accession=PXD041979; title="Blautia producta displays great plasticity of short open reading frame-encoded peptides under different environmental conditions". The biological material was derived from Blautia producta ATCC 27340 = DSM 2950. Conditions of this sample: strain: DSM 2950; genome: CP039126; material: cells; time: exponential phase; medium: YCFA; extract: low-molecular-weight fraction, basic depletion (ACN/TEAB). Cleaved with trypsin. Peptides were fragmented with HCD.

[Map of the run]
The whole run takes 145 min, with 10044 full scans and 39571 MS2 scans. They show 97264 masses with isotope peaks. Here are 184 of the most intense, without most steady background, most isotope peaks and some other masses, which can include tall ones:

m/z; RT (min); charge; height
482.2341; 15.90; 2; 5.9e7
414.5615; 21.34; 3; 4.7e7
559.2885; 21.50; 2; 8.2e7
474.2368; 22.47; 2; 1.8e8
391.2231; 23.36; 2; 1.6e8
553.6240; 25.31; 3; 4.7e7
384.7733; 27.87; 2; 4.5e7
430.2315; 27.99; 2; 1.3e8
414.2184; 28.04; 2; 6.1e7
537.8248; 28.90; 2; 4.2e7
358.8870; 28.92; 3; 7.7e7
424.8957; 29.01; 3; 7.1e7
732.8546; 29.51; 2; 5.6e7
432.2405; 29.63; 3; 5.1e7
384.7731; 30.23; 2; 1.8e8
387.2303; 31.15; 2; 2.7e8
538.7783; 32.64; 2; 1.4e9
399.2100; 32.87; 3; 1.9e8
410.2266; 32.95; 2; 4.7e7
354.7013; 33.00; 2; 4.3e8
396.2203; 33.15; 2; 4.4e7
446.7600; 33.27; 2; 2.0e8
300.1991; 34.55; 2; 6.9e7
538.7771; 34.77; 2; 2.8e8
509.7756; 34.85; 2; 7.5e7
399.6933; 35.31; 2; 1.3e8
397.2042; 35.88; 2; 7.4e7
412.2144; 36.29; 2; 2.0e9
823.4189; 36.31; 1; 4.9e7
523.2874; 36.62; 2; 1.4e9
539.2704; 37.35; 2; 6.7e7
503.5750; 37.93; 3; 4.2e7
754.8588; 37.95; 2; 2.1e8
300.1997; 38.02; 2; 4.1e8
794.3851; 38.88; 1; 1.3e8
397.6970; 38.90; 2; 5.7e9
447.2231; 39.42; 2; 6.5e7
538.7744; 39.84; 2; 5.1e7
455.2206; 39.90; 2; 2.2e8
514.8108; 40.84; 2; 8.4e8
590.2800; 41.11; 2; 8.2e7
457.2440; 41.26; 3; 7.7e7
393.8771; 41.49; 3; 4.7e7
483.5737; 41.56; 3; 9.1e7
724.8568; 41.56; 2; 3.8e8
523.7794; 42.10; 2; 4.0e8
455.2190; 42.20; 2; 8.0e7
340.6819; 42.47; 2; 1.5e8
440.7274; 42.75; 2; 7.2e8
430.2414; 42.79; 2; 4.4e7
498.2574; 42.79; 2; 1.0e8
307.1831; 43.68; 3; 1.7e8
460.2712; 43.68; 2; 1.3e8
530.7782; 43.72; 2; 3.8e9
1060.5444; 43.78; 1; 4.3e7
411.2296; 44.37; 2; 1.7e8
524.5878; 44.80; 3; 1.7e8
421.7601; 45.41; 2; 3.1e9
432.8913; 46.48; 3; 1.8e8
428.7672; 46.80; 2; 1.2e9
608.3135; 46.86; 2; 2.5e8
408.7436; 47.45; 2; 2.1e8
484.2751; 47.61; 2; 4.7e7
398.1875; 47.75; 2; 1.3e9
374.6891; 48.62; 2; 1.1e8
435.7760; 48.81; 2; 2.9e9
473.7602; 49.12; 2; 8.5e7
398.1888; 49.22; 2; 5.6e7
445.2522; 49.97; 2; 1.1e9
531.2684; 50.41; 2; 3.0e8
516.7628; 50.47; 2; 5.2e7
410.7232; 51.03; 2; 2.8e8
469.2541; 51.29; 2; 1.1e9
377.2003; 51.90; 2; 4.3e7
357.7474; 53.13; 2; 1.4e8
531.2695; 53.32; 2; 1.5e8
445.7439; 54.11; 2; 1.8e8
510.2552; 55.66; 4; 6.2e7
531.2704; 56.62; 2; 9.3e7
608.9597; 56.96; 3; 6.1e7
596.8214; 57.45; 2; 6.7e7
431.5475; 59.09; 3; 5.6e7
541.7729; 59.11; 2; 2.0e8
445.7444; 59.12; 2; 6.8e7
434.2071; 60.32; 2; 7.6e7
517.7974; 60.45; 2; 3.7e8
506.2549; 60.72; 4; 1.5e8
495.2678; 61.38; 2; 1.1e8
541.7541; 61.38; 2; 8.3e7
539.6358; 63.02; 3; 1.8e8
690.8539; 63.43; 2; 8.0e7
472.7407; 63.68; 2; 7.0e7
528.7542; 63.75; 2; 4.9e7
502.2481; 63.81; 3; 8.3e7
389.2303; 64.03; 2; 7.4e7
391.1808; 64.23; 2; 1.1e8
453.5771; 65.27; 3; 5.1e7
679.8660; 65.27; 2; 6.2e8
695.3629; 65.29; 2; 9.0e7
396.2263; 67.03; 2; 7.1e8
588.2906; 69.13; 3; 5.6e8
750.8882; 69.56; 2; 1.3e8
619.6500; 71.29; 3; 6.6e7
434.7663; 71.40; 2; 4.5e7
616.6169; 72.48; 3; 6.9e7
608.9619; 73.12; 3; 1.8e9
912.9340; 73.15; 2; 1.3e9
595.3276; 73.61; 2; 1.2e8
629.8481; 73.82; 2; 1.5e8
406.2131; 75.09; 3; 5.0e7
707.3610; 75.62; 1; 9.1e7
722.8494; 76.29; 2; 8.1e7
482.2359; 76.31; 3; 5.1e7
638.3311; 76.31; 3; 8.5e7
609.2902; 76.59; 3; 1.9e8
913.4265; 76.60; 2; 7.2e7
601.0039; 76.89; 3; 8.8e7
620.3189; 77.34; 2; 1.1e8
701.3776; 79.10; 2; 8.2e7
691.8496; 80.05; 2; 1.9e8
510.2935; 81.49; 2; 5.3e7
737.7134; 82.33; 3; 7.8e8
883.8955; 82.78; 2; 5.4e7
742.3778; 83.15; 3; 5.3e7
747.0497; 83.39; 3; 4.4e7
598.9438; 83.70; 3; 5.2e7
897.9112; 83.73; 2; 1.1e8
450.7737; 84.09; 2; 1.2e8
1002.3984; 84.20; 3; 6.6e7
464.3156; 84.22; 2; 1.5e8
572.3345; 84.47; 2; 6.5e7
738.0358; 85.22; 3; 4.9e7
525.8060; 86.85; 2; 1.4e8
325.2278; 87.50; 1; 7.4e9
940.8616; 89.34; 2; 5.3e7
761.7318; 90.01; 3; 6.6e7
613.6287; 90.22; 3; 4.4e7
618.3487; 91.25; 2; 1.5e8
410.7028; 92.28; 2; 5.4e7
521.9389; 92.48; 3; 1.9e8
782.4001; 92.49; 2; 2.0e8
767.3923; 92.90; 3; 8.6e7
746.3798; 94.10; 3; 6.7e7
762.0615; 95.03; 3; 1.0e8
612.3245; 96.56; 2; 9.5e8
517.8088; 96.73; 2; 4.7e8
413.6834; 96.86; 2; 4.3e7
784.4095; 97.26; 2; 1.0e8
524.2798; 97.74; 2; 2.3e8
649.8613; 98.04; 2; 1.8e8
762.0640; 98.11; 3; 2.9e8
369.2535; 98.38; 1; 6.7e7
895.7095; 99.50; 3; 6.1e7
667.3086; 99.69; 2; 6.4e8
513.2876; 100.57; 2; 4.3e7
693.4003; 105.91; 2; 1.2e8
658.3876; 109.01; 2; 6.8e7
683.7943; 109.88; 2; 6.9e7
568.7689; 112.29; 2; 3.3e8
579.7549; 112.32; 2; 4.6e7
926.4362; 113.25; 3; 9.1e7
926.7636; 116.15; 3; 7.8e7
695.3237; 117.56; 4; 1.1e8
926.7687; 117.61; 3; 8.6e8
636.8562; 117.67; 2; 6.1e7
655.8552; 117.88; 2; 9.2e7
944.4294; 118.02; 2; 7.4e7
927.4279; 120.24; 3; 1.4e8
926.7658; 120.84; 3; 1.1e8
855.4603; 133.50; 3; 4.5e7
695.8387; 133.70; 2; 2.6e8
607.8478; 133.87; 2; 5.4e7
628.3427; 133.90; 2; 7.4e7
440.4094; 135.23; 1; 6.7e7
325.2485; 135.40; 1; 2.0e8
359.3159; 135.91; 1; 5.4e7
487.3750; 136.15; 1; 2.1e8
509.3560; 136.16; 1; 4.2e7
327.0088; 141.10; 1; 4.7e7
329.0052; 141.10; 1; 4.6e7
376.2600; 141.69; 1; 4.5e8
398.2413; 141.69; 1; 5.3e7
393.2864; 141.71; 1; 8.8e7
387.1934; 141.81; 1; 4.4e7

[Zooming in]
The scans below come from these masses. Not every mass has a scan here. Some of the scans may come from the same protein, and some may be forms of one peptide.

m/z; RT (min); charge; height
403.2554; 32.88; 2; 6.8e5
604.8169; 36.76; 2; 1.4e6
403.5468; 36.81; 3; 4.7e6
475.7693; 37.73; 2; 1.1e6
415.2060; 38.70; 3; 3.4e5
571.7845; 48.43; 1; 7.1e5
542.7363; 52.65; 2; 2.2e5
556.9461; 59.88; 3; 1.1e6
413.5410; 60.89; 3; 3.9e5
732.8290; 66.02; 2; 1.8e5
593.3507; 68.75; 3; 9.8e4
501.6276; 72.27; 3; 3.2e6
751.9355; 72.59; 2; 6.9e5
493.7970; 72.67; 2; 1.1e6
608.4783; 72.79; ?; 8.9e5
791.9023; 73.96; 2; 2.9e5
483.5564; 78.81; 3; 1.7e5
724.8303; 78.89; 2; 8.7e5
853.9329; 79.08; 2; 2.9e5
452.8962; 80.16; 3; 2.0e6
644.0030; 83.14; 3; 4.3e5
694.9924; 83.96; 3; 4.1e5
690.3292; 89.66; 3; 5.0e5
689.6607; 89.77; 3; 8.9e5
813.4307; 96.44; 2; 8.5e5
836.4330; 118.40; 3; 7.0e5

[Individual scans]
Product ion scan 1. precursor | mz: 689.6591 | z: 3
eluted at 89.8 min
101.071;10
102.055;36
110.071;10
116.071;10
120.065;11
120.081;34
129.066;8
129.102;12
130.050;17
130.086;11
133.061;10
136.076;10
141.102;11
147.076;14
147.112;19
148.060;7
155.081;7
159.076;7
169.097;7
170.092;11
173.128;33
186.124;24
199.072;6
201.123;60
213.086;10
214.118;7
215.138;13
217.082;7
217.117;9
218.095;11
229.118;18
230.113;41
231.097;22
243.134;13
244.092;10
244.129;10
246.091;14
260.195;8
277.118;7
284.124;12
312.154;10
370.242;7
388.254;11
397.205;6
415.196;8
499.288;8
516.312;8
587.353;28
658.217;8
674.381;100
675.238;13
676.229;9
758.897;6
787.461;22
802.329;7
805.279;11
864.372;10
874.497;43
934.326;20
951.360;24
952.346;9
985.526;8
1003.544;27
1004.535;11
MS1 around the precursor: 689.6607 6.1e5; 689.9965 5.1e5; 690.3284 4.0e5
Fragment annotation: y1 +K 147.112 | y2 +L 260.195 | y3 +Q 388.254 | y4 +Q 516.312 | y5 +A 587.353 | y6 +S 674.381 | y7 +I 787.461 | y8 +S 874.497 | y9 +E 1003.544 | b2 +NM 246.091 | b6 675.238 | b8 +FE 951.360 | y1-H2O 129.102 | y1-NH3 130.086 | y3-H2O 370.242 | y4-NH3 499.288 | y9-H2O 985.526 | b6-NH3 658.217 | b7-NH3 805.279 | b8-NH3 934.326 | a2 218.095 | int(SA) 159.076 | int(SI-CO) 173.128 | int(ES-H2O) 199.072 | int(SI) 201.123 | int(EI-CO) 215.138 | int(ES) 217.082 | int(EI) 243.134 | int(NE) 244.092 | int(EF) 277.118 | int(SAQQ) 415.196 | immonium Q 101.071 | immonium E 102.055 | immonium F 120.081
Match: NMGNEEFEIESISAQQLK (secure, 99%)
From: YjcQ protein (GXM18_17965, A0ABX6JAQ3)

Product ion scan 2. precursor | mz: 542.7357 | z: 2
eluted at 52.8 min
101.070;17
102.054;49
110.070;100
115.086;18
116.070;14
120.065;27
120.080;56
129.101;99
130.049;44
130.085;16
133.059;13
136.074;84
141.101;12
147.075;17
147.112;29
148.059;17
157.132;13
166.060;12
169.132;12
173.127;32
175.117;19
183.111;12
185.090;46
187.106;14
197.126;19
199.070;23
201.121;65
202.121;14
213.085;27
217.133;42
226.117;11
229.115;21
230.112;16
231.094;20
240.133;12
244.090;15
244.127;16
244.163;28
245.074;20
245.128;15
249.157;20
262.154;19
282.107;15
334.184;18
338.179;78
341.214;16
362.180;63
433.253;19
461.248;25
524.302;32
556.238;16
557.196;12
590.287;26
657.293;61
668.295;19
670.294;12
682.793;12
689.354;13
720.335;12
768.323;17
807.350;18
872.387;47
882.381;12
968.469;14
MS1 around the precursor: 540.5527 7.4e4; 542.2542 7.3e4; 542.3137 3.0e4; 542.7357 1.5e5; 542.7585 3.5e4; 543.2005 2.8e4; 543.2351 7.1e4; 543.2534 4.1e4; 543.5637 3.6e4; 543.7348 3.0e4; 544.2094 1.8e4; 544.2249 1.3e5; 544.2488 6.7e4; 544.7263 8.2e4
Fragment annotation: y1 +R 175.117 | y2 +Y 338.179 | y5 +GFD 657.293 | y7 +SQ 872.387 | b2 +DP 213.085 | y6-NH3 768.323 | b3-H2O 282.107 | a2 185.090 | immonium Q 101.070 | immonium F 120.080 | immonium Y 136.074
Match: DPSQGFDYR (uncertain, 55%); something else (uncertain, 45%)
From: tRNA threonylcarbamoyladenosine biosynthesis protein TsaE (tsaE, A0ABX6JI51), if the peptide is right

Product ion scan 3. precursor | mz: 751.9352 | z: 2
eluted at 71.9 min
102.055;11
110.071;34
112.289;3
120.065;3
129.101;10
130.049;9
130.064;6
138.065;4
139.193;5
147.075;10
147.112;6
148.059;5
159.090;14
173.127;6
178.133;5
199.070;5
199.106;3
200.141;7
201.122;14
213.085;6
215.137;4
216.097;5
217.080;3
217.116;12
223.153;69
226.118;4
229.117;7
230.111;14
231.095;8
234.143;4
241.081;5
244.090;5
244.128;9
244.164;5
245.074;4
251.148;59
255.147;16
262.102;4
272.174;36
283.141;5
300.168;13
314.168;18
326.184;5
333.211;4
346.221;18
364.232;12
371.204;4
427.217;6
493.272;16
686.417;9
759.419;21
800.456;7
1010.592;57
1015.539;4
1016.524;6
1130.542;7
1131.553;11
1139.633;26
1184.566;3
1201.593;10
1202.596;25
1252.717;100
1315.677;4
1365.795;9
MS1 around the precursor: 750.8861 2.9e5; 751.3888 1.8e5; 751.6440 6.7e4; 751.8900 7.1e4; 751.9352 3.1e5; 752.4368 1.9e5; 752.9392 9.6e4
Fragment annotation: y6 686.417 | y7 +N 800.456 | y9 +PI 1010.592 | y10 +E 1139.633 | y11 +I 1252.717 | y12 +I 1365.795 | b2 +HI 251.148 | b3 +I 364.232 | b4 +E 493.272 | b3-H2O 346.221 | a2 223.153 | int(SI-CO) 173.127 | int(SI) 201.122 | int(IT) 215.137 | immonium E 102.055 | immonium H 110.071
Match: HIIEPINPSITLR (secure, 99%)
From: YjcQ protein (GXM18_17965, A0ABX6JAQ3)

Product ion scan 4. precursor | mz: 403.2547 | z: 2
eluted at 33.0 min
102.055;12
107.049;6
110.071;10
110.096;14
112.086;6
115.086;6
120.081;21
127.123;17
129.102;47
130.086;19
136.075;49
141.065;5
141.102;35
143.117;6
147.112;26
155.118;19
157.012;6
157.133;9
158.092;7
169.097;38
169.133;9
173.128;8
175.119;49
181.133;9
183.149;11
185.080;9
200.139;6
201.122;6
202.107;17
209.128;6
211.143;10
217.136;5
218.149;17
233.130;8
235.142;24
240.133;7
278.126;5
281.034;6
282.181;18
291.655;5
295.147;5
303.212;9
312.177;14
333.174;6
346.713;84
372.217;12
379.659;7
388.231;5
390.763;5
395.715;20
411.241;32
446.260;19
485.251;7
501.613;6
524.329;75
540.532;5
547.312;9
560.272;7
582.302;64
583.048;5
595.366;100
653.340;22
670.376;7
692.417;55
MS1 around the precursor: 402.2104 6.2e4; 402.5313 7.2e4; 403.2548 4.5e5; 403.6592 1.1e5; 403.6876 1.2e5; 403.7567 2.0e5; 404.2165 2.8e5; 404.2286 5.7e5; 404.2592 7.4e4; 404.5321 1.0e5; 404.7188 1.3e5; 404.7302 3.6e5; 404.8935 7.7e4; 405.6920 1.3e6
Fragment annotation: y1 +R 175.119 | y2 +H 312.177 | y3 +V 411.241 | y4 +L 524.329 | y5 +A 595.366 | y6 +P 692.417 | y6^2 346.713 | b2 +IP 211.143 | b3 +A 282.181 | y1-NH3 158.092 | a2 183.149 | int(PA-CO) 141.102 | int(PA) 169.097 | immonium H 110.071 | immonium R-NH3 112.086
Match: IPALVHR (secure, 99%)
From: Imidazole glycerol phosphate synthase subunit HisH (hisH, A0ABX6J8E5)

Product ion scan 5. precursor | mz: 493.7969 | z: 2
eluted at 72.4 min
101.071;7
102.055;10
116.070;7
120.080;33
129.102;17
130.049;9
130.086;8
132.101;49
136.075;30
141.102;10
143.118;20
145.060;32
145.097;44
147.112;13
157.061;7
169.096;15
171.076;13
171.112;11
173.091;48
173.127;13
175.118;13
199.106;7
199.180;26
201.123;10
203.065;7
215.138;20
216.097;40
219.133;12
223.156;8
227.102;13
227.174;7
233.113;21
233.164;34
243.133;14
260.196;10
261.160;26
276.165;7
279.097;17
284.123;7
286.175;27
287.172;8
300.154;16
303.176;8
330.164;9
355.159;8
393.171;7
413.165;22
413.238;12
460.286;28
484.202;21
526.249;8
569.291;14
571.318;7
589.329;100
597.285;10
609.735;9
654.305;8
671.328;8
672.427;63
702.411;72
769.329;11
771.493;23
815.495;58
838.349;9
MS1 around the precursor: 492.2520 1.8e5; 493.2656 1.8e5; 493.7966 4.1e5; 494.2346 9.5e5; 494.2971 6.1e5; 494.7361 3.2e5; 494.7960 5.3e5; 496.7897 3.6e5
Fragment annotation: y1 +K 147.112 | y2 +L 260.196 | y6 672.427 | y7 +V 771.493 | b2 +SG 145.060 | b3 +A 216.097 | y1-H2O 129.102 | y1-NH3 130.086 | immonium E 102.055
Match: SGAVGLELLK (secure, 99%)
From: Imidazole glycerol phosphate synthase subunit HisH (hisH, A0ABX6J8E5)

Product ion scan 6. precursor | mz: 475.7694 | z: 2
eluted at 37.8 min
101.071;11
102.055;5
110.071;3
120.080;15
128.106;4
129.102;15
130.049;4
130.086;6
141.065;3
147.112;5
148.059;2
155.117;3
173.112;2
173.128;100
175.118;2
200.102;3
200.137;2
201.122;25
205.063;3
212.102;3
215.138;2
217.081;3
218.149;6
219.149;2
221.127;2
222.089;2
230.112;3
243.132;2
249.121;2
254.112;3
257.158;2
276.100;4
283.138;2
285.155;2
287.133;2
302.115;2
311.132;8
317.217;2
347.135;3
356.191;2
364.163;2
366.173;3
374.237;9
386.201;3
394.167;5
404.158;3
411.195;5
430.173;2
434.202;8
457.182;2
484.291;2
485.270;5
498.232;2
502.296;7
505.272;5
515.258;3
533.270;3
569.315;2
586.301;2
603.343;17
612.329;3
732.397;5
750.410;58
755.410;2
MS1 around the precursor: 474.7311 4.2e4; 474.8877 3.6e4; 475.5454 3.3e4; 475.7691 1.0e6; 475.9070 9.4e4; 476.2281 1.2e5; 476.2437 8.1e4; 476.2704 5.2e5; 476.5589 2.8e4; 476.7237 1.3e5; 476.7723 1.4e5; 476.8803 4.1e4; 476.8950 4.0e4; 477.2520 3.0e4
Fragment annotation: y1 +K 147.112 | y2 +A 218.149 | y3 +V 317.217 | y4 +G 374.237 | y5 +Q 502.296 | y6 +T 603.343 | y7 +F 750.410 | b2 +TV 201.122 | y1-H2O 129.102 | y1-NH3 130.086 | y2-H2O 200.137 | y5-NH3 485.270 | y7-H2O 732.397 | a2 173.128 | int(TQ-H2O) 212.102 | int(FT-CO) 221.127 | int(TQ) 230.112 | int(FT) 249.121 | int(QGV) 285.155 | int(TQG) 287.133 | int(QGVA) 356.191 | int(TQGV) 386.201 | int(FTQG) 434.202 | immonium Q 101.071 | immonium F 120.080
Match: TVFTQGVAK (secure, 99%)
From: tRNA threonylcarbamoyladenosine biosynthesis protein TsaE (tsaE, A0ABX6JI51)

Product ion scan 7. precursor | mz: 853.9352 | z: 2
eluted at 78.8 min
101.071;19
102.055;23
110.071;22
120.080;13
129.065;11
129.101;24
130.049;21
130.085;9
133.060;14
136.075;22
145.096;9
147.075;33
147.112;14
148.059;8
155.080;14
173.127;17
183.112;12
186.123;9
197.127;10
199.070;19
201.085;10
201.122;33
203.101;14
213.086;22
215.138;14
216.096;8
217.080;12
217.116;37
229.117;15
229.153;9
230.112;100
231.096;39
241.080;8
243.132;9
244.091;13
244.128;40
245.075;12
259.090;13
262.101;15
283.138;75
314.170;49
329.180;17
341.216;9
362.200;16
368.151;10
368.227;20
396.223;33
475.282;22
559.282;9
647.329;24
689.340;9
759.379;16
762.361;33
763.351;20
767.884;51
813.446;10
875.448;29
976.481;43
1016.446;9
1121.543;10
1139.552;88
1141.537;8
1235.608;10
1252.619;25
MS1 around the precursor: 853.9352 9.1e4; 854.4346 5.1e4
Fragment annotation: y1 +K 147.112 | y4 +GTG 362.200 | y5 +L 475.282 | y7 +GD 647.329 | y8 +N(deam) 762.361 | y9 +L 875.448 | y10 +T 976.481 | y11 +Y 1139.552 | y12 +I 1252.619 | y15^2 +PGQ 767.884 | y1-H2O 129.101 | y1-NH3 130.085 | y2-H2O 186.123 | y11-H2O 1121.543 | y12-NH3 1235.608 | y15-NH3^2 759.379 | b2-H2O 155.080 | a2 145.096 | int(GTG) 216.096 | int(PGQ) 283.138 | int(LGTG) 329.180 | int(PGQI) 396.223 | int(PGQIY) 559.282 | immonium Q 101.071 | immonium Y 136.075
Match: ATPGQIYTLN(deam)GDLGTGK (secure, 99%)
From: tRNA threonylcarbamoyladenosine biosynthesis protein TsaE (tsaE, A0ABX6JI51)

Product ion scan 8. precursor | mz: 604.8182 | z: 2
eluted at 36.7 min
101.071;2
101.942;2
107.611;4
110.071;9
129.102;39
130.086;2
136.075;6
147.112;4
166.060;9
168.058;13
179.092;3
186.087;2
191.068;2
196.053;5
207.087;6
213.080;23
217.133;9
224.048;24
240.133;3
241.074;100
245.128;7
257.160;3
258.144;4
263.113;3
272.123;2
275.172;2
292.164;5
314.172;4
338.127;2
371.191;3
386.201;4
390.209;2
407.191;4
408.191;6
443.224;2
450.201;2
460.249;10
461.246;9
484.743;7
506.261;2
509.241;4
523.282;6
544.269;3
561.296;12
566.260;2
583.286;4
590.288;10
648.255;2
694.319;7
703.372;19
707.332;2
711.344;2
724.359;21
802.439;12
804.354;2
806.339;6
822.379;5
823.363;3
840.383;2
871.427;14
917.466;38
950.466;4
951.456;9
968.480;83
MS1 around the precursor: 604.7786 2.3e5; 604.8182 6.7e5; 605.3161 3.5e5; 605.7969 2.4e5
Fragment annotation: y4 390.209 | y5 +A 461.246 | y6 +E 590.288 | y7 +L 703.372 | y8 +V 802.439 | y9 +D 917.466 | y10^2 +K 523.282 | b2 +YK 292.164 | b3 +D 407.191 | b4 +V 506.261 | immonium Y 136.075
Match: YKDVLEATGGR (secure, 99%)
From: Small ribosomal subunit protein uS4 (rpsD, A0ABX6JBT2)

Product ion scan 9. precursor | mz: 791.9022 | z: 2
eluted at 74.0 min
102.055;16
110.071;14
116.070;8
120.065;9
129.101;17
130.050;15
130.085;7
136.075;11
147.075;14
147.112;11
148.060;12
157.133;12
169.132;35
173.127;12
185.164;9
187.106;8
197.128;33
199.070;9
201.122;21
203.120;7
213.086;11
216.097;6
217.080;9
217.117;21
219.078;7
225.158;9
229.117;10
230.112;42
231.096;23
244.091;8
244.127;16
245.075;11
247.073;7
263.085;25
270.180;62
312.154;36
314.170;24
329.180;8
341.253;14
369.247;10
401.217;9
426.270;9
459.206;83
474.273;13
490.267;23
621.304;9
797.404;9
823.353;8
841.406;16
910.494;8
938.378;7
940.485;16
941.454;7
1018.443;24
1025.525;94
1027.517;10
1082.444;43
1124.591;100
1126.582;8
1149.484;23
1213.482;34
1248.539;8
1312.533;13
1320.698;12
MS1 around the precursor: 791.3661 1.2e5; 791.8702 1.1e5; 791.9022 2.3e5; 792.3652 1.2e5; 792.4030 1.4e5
Fragment annotation: y1 +E 148.060 | y2 +D 263.085 | y4 +PV 459.206 | b7 797.404 | b8 +I 910.494 | b9 +D 1025.525 | b10 +V 1124.591 | b12 +PV 1320.698 | y1-H2O 130.050 | y2-H2O 245.075 | a2 157.133 | int(DVP) 312.154 | immonium E 102.055
Match: ALPTREEIDVPVDE (probable, 90%)
From: Small ribosomal subunit protein uS4 (rpsD, A0ABX6JBT2)

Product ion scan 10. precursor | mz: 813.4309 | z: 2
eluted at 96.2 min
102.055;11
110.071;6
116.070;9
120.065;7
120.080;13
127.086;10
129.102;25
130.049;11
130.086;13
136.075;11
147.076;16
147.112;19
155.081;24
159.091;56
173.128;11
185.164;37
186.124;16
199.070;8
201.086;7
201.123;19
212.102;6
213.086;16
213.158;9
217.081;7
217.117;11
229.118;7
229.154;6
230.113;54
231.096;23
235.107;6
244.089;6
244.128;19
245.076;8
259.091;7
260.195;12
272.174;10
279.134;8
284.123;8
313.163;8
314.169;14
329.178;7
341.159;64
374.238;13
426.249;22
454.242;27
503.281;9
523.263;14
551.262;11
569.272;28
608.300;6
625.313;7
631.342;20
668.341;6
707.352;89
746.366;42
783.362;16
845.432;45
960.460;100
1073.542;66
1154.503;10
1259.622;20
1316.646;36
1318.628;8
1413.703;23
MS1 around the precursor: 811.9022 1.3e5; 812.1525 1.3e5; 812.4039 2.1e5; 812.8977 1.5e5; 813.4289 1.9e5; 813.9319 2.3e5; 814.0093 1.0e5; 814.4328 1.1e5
Fragment annotation: y1 +K 147.112 | y2 +L 260.195 | y3 +N 374.238 | y4 +E 503.281 | y5 +Q 631.342 | y6 +D 746.366 | y7 +V 845.432 | y8 +D 960.460 | y9 +L 1073.542 | y10 +W 1259.622 | y11 +G 1316.646 | y12 +P 1413.703 | y12^2 707.352 | b2 +LV 213.158 | y1-H2O 129.102 | y1-NH3 130.086 | a2 185.164 | int(PG-CO) 127.086 | int(PG) 155.081 | int(LD-CO) 201.123 | int(LD) 229.118 | int(PGW) 341.159 | int(PGWL) 454.242 | int(PGWLD) 569.272 | int(PGWLDV) 668.341 | immonium E 102.055 | immonium W 159.091
Match: LVPGWLDVDQENLK (secure, 99%)
From: Small ribosomal subunit protein uS4 (rpsD, A0ABX6JBT2)

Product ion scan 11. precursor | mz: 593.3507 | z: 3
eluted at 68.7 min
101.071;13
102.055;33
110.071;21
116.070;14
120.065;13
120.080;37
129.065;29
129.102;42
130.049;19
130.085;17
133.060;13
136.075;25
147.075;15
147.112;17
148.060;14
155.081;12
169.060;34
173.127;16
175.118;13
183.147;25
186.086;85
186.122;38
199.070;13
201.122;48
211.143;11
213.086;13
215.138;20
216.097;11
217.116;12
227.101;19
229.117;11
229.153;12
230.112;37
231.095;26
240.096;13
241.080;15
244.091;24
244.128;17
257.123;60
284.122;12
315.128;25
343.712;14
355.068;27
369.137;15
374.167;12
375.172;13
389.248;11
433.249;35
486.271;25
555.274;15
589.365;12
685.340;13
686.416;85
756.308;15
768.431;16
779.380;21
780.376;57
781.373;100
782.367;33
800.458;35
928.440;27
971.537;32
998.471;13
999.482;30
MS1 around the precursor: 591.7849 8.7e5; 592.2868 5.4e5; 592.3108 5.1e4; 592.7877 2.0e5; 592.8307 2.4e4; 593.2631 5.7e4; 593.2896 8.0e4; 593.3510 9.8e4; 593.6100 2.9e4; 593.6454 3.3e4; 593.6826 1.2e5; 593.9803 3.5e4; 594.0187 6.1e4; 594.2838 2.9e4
Against scan 3, the neutral mass is about 275.17 Da heavier. Shared peaks include scan 3's y6 and y7. Shifted by that mass: scan 3's b4 to 768.431 (b6 here).
Fragment annotation: y1 +R 175.118 | y3 +TL 389.248 | y5 +SI 589.365 | y6 +P 686.416 | y6^2 343.712 | y7 +N 800.458 | b6 768.431 | b7^2 +P 433.249 | y3-H2O^2 186.122 | immonium E 102.055 | immonium H 110.071 | immonium F 120.080
Match: FKHIIEPINPSITLR (secure, 99%)
From: YjcQ protein (GXM18_17965, A0ABX6JAQ3)

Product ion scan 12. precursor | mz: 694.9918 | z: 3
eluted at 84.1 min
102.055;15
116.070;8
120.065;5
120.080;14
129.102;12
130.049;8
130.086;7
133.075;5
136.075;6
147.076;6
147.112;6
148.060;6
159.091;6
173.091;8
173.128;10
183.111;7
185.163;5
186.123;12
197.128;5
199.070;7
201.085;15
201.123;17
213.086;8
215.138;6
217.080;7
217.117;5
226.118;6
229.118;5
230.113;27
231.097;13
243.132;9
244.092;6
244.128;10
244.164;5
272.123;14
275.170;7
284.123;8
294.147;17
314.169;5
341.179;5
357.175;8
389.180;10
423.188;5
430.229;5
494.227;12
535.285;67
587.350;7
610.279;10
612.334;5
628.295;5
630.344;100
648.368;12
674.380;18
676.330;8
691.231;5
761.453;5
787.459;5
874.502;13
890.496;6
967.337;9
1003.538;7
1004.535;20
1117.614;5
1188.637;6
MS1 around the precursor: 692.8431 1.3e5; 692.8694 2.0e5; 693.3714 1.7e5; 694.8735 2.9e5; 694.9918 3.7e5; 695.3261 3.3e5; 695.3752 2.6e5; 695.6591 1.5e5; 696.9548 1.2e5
Compared with scan 1, the neutral mass is about 16.00 Da heavier. Shared peaks include that scan's y1, y5, y6, y7, y8 and y9. Moved by the same mass: scan 1's b6 to 691.231, b8 to 967.337.
Fragment annotation: y1 +K 147.112 | y5 587.350 | y6 +S 674.380 | y7 +I 787.459 | y8 +S 874.502 | y9 +E 1003.538 | b6 691.231 | b8 +FE 967.337 | y1-H2O 129.102 | y1-NH3 130.086 | immonium E 102.055 | immonium F 120.080
Match: NM(ox)GNEEFEIESISAQQLK (probable, 90%)
From: YjcQ protein (GXM18_17965, A0ABX6JAQ3)
Apparently also in the isolation window: EAALNELIPYQK (2+, m/z 694.87): b2 201.085 | b3 272.123 | y2 275.170 | y4 535.285 | b6 628.295 | y5 648.368 | y6 761.453 | y7 890.496 | y8 1004.535 | y9 1117.614

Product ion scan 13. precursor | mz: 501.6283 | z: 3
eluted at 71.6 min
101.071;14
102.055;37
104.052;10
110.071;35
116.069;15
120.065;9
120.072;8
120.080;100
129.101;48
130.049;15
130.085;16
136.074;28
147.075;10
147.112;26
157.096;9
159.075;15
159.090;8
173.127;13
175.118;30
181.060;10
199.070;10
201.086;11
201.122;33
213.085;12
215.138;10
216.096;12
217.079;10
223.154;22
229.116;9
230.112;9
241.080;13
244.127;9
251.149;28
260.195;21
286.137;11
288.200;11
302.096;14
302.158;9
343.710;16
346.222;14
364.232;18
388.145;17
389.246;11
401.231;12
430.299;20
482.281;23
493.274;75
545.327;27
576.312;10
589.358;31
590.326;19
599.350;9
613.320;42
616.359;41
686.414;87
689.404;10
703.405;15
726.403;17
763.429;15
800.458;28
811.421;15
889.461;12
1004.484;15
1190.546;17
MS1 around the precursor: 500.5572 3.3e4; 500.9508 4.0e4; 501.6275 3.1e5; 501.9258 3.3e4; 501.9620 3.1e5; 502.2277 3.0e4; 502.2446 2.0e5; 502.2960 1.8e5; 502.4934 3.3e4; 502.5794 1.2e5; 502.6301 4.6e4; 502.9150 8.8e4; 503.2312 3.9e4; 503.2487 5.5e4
Same neutral mass as scan 3, in a different charge state and at about the same time. Shared peaks include that scan's b2, b3, b4, y6 and y7.
Fragment annotation: y1 +R 175.118 | y2 +L 288.200 | y3 +T 389.246 | y5 +SI 589.358 | y6 +P 686.414 | y6^2 343.710 | y7 +N 800.458 | b2 +HI 251.149 | b3 +I 364.232 | b4 +E 493.274 | b5 +P 590.326 | b6 +I 703.405 | b3-H2O 346.222 | a2 223.154 | immonium E 102.055 | immonium H 110.071
Match: HIIEPINPSITLR (secure, 99%)
From: YjcQ protein (GXM18_17965, A0ABX6JAQ3)

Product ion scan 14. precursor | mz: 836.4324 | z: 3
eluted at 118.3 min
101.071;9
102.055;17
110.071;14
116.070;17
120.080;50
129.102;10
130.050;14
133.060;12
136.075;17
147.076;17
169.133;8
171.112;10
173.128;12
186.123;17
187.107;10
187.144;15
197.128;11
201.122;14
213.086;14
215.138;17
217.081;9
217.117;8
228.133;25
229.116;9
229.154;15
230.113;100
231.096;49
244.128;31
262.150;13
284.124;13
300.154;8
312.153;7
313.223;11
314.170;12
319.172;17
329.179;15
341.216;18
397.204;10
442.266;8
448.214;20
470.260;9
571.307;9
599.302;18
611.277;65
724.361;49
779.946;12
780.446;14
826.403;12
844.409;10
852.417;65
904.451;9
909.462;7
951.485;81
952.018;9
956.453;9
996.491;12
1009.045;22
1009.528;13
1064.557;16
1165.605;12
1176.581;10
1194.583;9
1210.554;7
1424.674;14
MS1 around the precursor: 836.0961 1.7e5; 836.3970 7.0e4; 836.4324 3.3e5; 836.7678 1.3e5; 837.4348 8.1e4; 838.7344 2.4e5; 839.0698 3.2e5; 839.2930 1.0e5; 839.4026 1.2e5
Fragment annotation: y3 +SGR 319.172 | y4 +E 448.214 | y5 +Y 611.277 | y6 +I 724.361 | y7 +Q 852.417 | y8 +V 951.485 | y9 +I 1064.557 | y10 +T 1165.605 | b2 +GL 171.112 | b3 +G 228.133 | b4 +I 341.216 | b5 +E 470.260 | b6 +E 599.302 | b9 +PVN 909.462 | b10 +S 996.491 | b12 +PT 1194.583 | b12-H2O 1176.581 | a4 313.223 | a5 442.266 | a6 571.307 | int(PV-CO) 169.133 | int(TI-CO) 187.144 | int(PV) 197.128 | int(TI) 215.138 | int(ES) 217.081 | int(GIE) 300.154 | immonium Q 101.071 | immonium E 102.055 | immonium F 120.080 | immonium Y 136.075
Match: GLGIEEPVNSPTFTIVQIYESGR picked at isotope +1 (secure, 99%)
From: tRNA threonylcarbamoyladenosine biosynthesis protein TsaE (tsaE, A0ABX6JI51)

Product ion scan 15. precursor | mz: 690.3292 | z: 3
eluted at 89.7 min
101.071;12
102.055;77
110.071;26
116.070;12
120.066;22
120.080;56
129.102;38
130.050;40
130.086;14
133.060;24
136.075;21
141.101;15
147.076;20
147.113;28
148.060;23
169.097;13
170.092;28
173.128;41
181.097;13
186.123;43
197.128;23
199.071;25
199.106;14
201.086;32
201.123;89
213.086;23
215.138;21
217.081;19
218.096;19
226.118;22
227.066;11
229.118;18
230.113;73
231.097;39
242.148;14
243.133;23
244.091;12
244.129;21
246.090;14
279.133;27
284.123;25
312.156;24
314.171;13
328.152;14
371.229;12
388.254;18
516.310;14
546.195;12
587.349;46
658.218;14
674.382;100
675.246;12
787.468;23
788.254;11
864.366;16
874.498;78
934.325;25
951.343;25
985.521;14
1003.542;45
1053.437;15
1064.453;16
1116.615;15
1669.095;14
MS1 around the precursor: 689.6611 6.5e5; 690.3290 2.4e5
Fragment annotation: y1 +K 147.113 | y3 +QL 388.254 | y4 +Q 516.310 | y5 +A 587.349 | y6 +S 674.382 | y7 +I 787.468 | y8 +S 874.498 | y9 +E 1003.542 | y10 +I 1116.615 | b2 +NM 246.090 | b5 +GNE 546.195 | b6 +E 675.246 | b8 +FE 951.343 | y1-H2O 129.102 | y1-NH3 130.086 | y3-NH3 371.229 | y9-H2O 985.521 | b6-NH3 658.218 | b8-NH3 934.325 | a2 218.096 | immonium Q 101.071 | immonium E 102.055 | immonium F 120.080
Match: NMGNEEFEIESISAQQLK picked at isotope +2 (secure, 99%)
From: YjcQ protein (GXM18_17965, A0ABX6JAQ3)

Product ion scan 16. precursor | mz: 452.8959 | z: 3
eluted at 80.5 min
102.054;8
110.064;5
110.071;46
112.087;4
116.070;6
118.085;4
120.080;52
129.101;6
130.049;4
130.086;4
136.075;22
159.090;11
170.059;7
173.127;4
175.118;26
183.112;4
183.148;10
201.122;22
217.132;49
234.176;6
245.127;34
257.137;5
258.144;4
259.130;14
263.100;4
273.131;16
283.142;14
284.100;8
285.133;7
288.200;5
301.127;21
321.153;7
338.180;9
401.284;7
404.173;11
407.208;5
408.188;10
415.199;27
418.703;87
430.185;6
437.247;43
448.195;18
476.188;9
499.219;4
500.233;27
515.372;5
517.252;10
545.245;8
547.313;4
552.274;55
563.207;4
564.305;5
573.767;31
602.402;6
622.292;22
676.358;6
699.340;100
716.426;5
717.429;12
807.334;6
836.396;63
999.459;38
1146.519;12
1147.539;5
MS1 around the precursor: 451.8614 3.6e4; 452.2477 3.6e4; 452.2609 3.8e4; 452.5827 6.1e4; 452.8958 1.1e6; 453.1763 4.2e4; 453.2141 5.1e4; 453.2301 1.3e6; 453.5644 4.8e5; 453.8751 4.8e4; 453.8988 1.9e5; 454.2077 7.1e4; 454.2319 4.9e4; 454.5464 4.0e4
Fragment annotation: y1 +R 175.118 | y2 +Y 338.180 | y3 +V 437.247 | y4 +D 552.274 | y5 +F 699.340 | y6 +H 836.396 | y6^2 418.703 | y7 +Y 999.459 | y7^2 500.233 | y8 +F 1146.519 | y8^2 573.767 | y9^2 +P 622.292 | y9^3 415.199 | y2-NH3 321.153 | a2 183.148 | int(PF-CO) 217.132 | int(PF) 245.127 | int(HF-CO) 257.137 | int(FD) 263.100 | int(YH-CO) 273.131 | int(HF) 285.133 | int(YH) 301.127 | int(PFY) 408.188 | int(FYH) 448.195 | int(PFYH) 545.245 | int(PFYHFD) 807.334 | immonium H 110.071 | immonium R-NH3 112.087 | immonium F 120.080 | immonium Y 136.075
Match: LPFYHFDVYR (secure, 99%)
From: tRNA threonylcarbamoyladenosine biosynthesis protein TsaE (tsaE, A0ABX6JI51)

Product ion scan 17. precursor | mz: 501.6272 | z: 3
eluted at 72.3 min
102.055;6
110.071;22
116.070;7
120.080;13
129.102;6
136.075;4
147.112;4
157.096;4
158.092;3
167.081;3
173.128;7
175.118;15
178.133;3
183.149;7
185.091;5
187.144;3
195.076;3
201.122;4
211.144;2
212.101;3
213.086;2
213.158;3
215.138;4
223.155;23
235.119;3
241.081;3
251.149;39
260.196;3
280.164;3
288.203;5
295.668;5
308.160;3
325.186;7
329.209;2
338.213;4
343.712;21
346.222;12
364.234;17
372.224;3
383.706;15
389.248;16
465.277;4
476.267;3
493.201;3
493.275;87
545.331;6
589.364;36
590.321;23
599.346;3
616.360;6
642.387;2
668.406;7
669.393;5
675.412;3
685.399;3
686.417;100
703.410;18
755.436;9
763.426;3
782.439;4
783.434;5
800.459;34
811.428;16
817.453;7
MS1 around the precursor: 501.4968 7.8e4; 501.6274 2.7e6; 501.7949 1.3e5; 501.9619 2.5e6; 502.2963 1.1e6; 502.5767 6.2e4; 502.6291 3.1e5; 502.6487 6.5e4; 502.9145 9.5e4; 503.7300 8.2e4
Same precursor as scan 13. Recurring here: that scan's b6, y1, y2, y3, y5, y6, y6^2 and y7.
Fragment annotation: y1 +R 175.118 | y2 +L 288.203 | y3 +T 389.248 | y5 +SI 589.364 | y6 +P 686.417 | y6^2 343.712 | y7 +N 800.459 | b2 +HI 251.149 | b3 +I 364.234 | b4 +E 493.275 | b5^2 +P 295.668 | b6 +I 703.410 | b7 +N 817.453 | y1-NH3 158.092 | y3-NH3 372.224 | y6-H2O 668.406 | y6-NH3 669.393 | y7-NH3 783.434 | b3-H2O 346.222 | b6-H2O 685.399 | a2 223.155 | a4 465.277 | a6 675.412 | int(PS-CO) 157.096 | int(PS-H2O) 167.081 | int(SI-CO) 173.128 | int(PI-CO) 183.149 | int(PS) 185.091 | int(IT-CO) 187.144 | int(SI) 201.122 | int(PI) 211.144 | int(NP) 212.101 | int(IT) 215.138 | int(PIN) 325.186 | immonium E 102.055 | immonium H 110.071
Match: HIIEPINPSITLR (secure, 99%)
From: YjcQ protein (GXM18_17965, A0ABX6JAQ3)

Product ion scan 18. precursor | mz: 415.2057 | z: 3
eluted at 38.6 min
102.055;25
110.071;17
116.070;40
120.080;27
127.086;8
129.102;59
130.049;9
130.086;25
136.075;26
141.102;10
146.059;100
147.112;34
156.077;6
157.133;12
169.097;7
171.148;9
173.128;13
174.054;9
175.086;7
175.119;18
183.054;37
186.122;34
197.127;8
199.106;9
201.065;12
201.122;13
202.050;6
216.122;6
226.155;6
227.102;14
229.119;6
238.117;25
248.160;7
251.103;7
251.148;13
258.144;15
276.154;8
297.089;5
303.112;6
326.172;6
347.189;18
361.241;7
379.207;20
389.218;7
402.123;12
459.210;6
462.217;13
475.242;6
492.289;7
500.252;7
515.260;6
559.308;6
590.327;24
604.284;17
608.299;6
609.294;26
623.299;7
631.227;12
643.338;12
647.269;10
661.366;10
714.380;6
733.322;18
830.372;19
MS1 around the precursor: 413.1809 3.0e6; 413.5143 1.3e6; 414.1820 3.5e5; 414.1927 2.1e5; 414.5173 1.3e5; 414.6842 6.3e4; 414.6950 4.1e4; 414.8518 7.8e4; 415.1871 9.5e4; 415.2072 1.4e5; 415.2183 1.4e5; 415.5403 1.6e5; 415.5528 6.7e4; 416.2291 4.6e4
Fragment annotation: y1 +R 175.119 | y3 +YH 475.242 | y4 +E 604.284 | y5 +E 733.322 | y6 +P 830.372 | y7^2 +S 459.210 | b6-NH3 623.299 | a2 186.122 | immonium E 102.055 | immonium H 110.071 | immonium Y 136.075
Match: NVLSPEEYHR (probable, 90%)
From: GNAT family N-acetyltransferase (GXM18_25085, A0ABX6JI05)

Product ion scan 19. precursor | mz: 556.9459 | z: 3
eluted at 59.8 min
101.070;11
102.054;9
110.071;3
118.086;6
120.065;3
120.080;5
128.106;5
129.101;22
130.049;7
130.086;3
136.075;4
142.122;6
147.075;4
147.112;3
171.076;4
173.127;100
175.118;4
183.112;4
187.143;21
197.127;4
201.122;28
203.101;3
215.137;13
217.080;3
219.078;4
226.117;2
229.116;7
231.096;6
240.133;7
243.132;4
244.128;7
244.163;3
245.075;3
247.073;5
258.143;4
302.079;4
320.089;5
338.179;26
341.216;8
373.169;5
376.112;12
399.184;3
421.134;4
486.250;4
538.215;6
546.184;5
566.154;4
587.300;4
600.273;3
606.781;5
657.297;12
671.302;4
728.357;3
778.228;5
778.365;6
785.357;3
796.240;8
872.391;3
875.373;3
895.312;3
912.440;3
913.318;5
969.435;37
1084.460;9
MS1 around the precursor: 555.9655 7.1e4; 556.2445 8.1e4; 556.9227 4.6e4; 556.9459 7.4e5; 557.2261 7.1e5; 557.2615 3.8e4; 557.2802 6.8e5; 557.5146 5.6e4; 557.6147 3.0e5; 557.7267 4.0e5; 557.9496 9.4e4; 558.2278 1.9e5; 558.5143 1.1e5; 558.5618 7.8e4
Fragment annotation: y1 +R 175.118 | y2 +Y 338.179 | y4 +FD 600.273 | y5 +G 657.297 | y6 +Q 785.357 | y7 +S 872.391 | y8 +P 969.435 | y9 +D 1084.460 | y10^2 +K 606.781 | y11^2 +E 671.302 | y13^2 +TI 778.365 | b2 +IT 215.137 | b2-H2O 197.127 | a2 187.143 | int(EKD) 373.169 | int(IEKD) 486.250 | immonium Q 101.070 | immonium E 102.054 | immonium F 120.080 | immonium Y 136.075
Match: ITIEKDPSQGFDYR (secure, 99%)
From: tRNA threonylcarbamoyladenosine biosynthesis protein TsaE (tsaE, A0ABX6JI51)

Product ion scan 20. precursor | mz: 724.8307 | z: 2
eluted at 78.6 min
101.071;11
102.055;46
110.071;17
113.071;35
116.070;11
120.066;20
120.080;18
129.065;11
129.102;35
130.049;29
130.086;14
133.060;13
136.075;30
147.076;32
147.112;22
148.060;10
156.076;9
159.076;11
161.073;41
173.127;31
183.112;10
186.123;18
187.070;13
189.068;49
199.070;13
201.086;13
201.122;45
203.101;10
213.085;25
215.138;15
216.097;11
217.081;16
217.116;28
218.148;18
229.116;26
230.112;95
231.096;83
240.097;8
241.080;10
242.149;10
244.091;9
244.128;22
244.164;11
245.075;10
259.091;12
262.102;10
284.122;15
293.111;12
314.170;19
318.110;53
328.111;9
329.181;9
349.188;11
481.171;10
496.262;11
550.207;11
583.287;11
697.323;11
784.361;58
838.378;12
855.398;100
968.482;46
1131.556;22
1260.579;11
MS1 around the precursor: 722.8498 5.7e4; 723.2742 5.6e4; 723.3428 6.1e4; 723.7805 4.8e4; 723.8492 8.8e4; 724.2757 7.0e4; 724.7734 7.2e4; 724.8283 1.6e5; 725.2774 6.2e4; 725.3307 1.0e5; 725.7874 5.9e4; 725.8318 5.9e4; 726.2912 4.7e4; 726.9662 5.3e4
Fragment annotation: y1 +K 147.112 | y2 +A 218.148 | y3 +M 349.188 | y5 +SF 583.287 | y6 +N 697.323 | y7 +S 784.361 | y8 +A 855.398 | y9 +L 968.482 | y11 +EY 1260.579 | b2 +GM 189.068 | b3 +E 318.110 | b4 +Y 481.171 | y1-H2O 129.102 | y1-NH3 130.086 | y2-NH3 201.122 | y8-NH3 838.378 | a2 161.073 | int(AS) 159.076 | int(EY) 293.111 | immonium E 102.055 | immonium F 120.080 | immonium Y 136.075
Match: GMEYLASNSFMAK (secure, 99%)
From: YjcQ protein (GXM18_17965, A0ABX6JAQ3)

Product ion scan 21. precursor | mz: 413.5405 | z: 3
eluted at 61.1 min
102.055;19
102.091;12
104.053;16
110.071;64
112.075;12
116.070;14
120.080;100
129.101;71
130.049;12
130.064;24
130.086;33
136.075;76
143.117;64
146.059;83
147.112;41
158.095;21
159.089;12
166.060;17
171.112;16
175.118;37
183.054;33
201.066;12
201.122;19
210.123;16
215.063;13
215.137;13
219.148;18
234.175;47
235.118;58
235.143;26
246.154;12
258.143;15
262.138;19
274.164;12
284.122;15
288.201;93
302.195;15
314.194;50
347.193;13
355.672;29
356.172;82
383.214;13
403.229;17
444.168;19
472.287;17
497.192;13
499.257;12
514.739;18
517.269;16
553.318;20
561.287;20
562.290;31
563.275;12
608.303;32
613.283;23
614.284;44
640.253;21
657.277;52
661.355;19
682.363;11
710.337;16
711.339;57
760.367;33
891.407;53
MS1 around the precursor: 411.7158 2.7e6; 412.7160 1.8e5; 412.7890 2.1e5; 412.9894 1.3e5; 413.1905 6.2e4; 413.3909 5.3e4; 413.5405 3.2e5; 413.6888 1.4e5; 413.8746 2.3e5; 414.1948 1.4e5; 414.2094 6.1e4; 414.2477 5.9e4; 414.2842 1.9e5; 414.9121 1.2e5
Fragment annotation: y1 +R 175.118 | y2 +L 288.201 | y3 +D 403.229 | y4 +N 517.269 | y6 +GW 760.367 | y7 +M 891.407 | y8^2 +H 514.739 | y4-H2O 499.257 | immonium M 104.053 | immonium H 110.071 | immonium W 159.089
Match: IPHMGWNDLR (secure, 99%)
From: Imidazole glycerol phosphate synthase subunit HisH (hisH, A0ABX6J8E5)

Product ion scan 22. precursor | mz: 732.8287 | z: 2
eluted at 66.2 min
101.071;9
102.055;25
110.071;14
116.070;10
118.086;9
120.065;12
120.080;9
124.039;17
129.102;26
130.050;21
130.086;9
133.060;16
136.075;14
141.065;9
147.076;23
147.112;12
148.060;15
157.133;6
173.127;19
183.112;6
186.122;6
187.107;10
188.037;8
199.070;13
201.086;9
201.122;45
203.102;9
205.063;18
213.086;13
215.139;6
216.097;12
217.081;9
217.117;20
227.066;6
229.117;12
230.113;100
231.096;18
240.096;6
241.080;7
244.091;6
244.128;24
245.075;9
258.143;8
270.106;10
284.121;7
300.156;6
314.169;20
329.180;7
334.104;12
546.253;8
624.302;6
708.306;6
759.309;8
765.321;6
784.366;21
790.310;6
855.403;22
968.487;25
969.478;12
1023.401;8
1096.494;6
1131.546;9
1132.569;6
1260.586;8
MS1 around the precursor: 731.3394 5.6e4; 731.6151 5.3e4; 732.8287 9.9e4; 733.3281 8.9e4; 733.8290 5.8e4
Against scan 20, this peptide measures about 16.00 Da heavier. Recurring here: that scan's y1, y7, y8, y9 and y11. Moved by the same mass: that scan's b2 to 205.063, b3 to 334.104.
Fragment annotation: y1 +K 147.112 | y7 784.366 | y8 +A 855.403 | y9 +L 968.487 | y10 +Y 1131.546 | y11 +E 1260.586 | b2 +GM(ox) 205.063 | b3 +E 334.104 | y1-H2O 129.102 | y1-NH3 130.086 | y2-NH3 201.122 | b2-CH4SO 141.065 | b3-CH4SO 270.106 | b5-CH4SO 546.253 | immonium E 102.055 | immonium F 120.080 | immonium Y 136.075
Match: GM(ox)EYLASNSFMAK (secure, 99%)
From: YjcQ protein (GXM18_17965, A0ABX6JAQ3)

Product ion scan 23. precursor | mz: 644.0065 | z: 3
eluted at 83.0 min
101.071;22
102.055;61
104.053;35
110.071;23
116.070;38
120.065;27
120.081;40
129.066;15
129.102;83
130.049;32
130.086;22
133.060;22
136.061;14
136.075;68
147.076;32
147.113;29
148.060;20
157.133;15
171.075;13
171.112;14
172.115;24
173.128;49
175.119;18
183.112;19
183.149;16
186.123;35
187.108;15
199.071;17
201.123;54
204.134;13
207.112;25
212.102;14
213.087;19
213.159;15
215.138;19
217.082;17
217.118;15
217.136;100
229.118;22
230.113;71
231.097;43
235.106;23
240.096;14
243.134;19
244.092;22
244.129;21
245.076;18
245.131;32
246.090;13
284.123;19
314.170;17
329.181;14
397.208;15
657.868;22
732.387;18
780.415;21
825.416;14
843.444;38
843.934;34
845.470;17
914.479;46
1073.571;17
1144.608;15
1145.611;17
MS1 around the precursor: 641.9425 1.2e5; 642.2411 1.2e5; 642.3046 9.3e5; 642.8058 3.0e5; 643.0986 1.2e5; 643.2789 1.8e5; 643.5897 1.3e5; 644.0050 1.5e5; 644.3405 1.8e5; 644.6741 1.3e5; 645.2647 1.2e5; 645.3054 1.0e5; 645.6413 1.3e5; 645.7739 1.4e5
Fragment annotation: y1 +K 147.113 | y6 732.387 | y7 +I 845.470 | y9 +EV 1073.571 | y10 +A 1144.608 | y12^2 +GL 657.868 | y15^2 +NEQ 843.444 | b2 +ML 245.131 | y1-H2O 129.102 | y1-NH3 130.086 | y3-NH3 329.181 | a2 217.136 | int(LAE) 314.170 | immonium Q 101.071 | immonium E 102.055 | immonium M 104.053 | y10 13C 1145.611
Match: MLNEQGLAEVIKEEAQK (probable, 90%)
From: Imidazole glycerol phosphate synthase subunit HisH (hisH, A0ABX6J8E5)

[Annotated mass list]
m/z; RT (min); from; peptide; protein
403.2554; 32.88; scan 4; IPALVHR; hisH
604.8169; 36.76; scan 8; YKDVLEATGGR; rpsD
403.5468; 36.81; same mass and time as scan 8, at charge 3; YKDVLEATGGR; rpsD
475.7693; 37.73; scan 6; TVFTQGVAK; tsaE
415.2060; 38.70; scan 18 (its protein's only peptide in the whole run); NVLSPEEYHR; GNAT family N-acetyltransferase (A0ABX6JI05) (rests on one peptide)
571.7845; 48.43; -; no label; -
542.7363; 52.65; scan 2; DPSQGFDYR (uncertain); tsaE, if the peptide is right
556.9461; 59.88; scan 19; ITIEKDPSQGFDYR; tsaE
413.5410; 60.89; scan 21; IPHMGWNDLR; hisH
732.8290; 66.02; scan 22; GM(ox)EYLASNSFMAK; YjcQ protein (A0ABX6JAQ3)
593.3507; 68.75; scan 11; FKHIIEPINPSITLR; YjcQ protein (A0ABX6JAQ3)
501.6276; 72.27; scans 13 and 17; HIIEPINPSITLR; YjcQ protein (A0ABX6JAQ3)
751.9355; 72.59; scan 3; HIIEPINPSITLR; YjcQ protein (A0ABX6JAQ3)
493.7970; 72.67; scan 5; SGAVGLELLK; hisH
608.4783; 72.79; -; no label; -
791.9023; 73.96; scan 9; ALPTREEIDVPVDE; rpsD
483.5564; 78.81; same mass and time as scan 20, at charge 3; GMEYLASNSFMAK; YjcQ protein (A0ABX6JAQ3)
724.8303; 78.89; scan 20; GMEYLASNSFMAK; YjcQ protein (A0ABX6JAQ3)
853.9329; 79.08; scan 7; ATPGQIYTLN(deam)GDLGTGK; tsaE
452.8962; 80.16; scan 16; LPFYHFDVYR; tsaE
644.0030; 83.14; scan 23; MLNEQGLAEVIKEEAQK; hisH
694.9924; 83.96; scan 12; NM(ox)GNEEFEIESISAQQLK; YjcQ protein (A0ABX6JAQ3)
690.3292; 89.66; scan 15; NMGNEEFEIESISAQQLK picked at isotope +2; YjcQ protein (A0ABX6JAQ3)
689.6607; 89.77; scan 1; NMGNEEFEIESISAQQLK; YjcQ protein (A0ABX6JAQ3)
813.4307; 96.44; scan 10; LVPGWLDVDQENLK; rpsD
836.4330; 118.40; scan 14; GLGIEEPVNSPTFTIVQIYESGR picked at isotope +1; tsaE

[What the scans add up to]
- Scans 1, 3, 11, 12, 13, 15, 17, 20 and 22: 4 peptides of YjcQ protein (GXM18_17965, A0ABX6JAQ3). These scans cover residues 17-34 and 66-93 of its 105 residues.
- Scans 4, 5, 21 and 23: 4 peptides of Imidazole glycerol phosphate synthase subunit HisH (hisH, A0ABX6J8E5). These scans cover residues 55-71, 114-123, 165-171 and 184-193 of its 201 residues.
- Scans 6, 7, 14, 16 and 19: 5 peptides of tRNA threonylcarbamoyladenosine biosynthesis protein TsaE (tsaE, A0ABX6JI51). These scans cover residues 23-81 and 122-135 of its 144 residues. Scan 2 may belong here too.
- Scans 8, 9 and 10: 3 peptides of Small ribosomal subunit protein uS4 (rpsD, A0ABX6JBT2). These scans cover residues 146-170 and 175-188 of its 197 residues.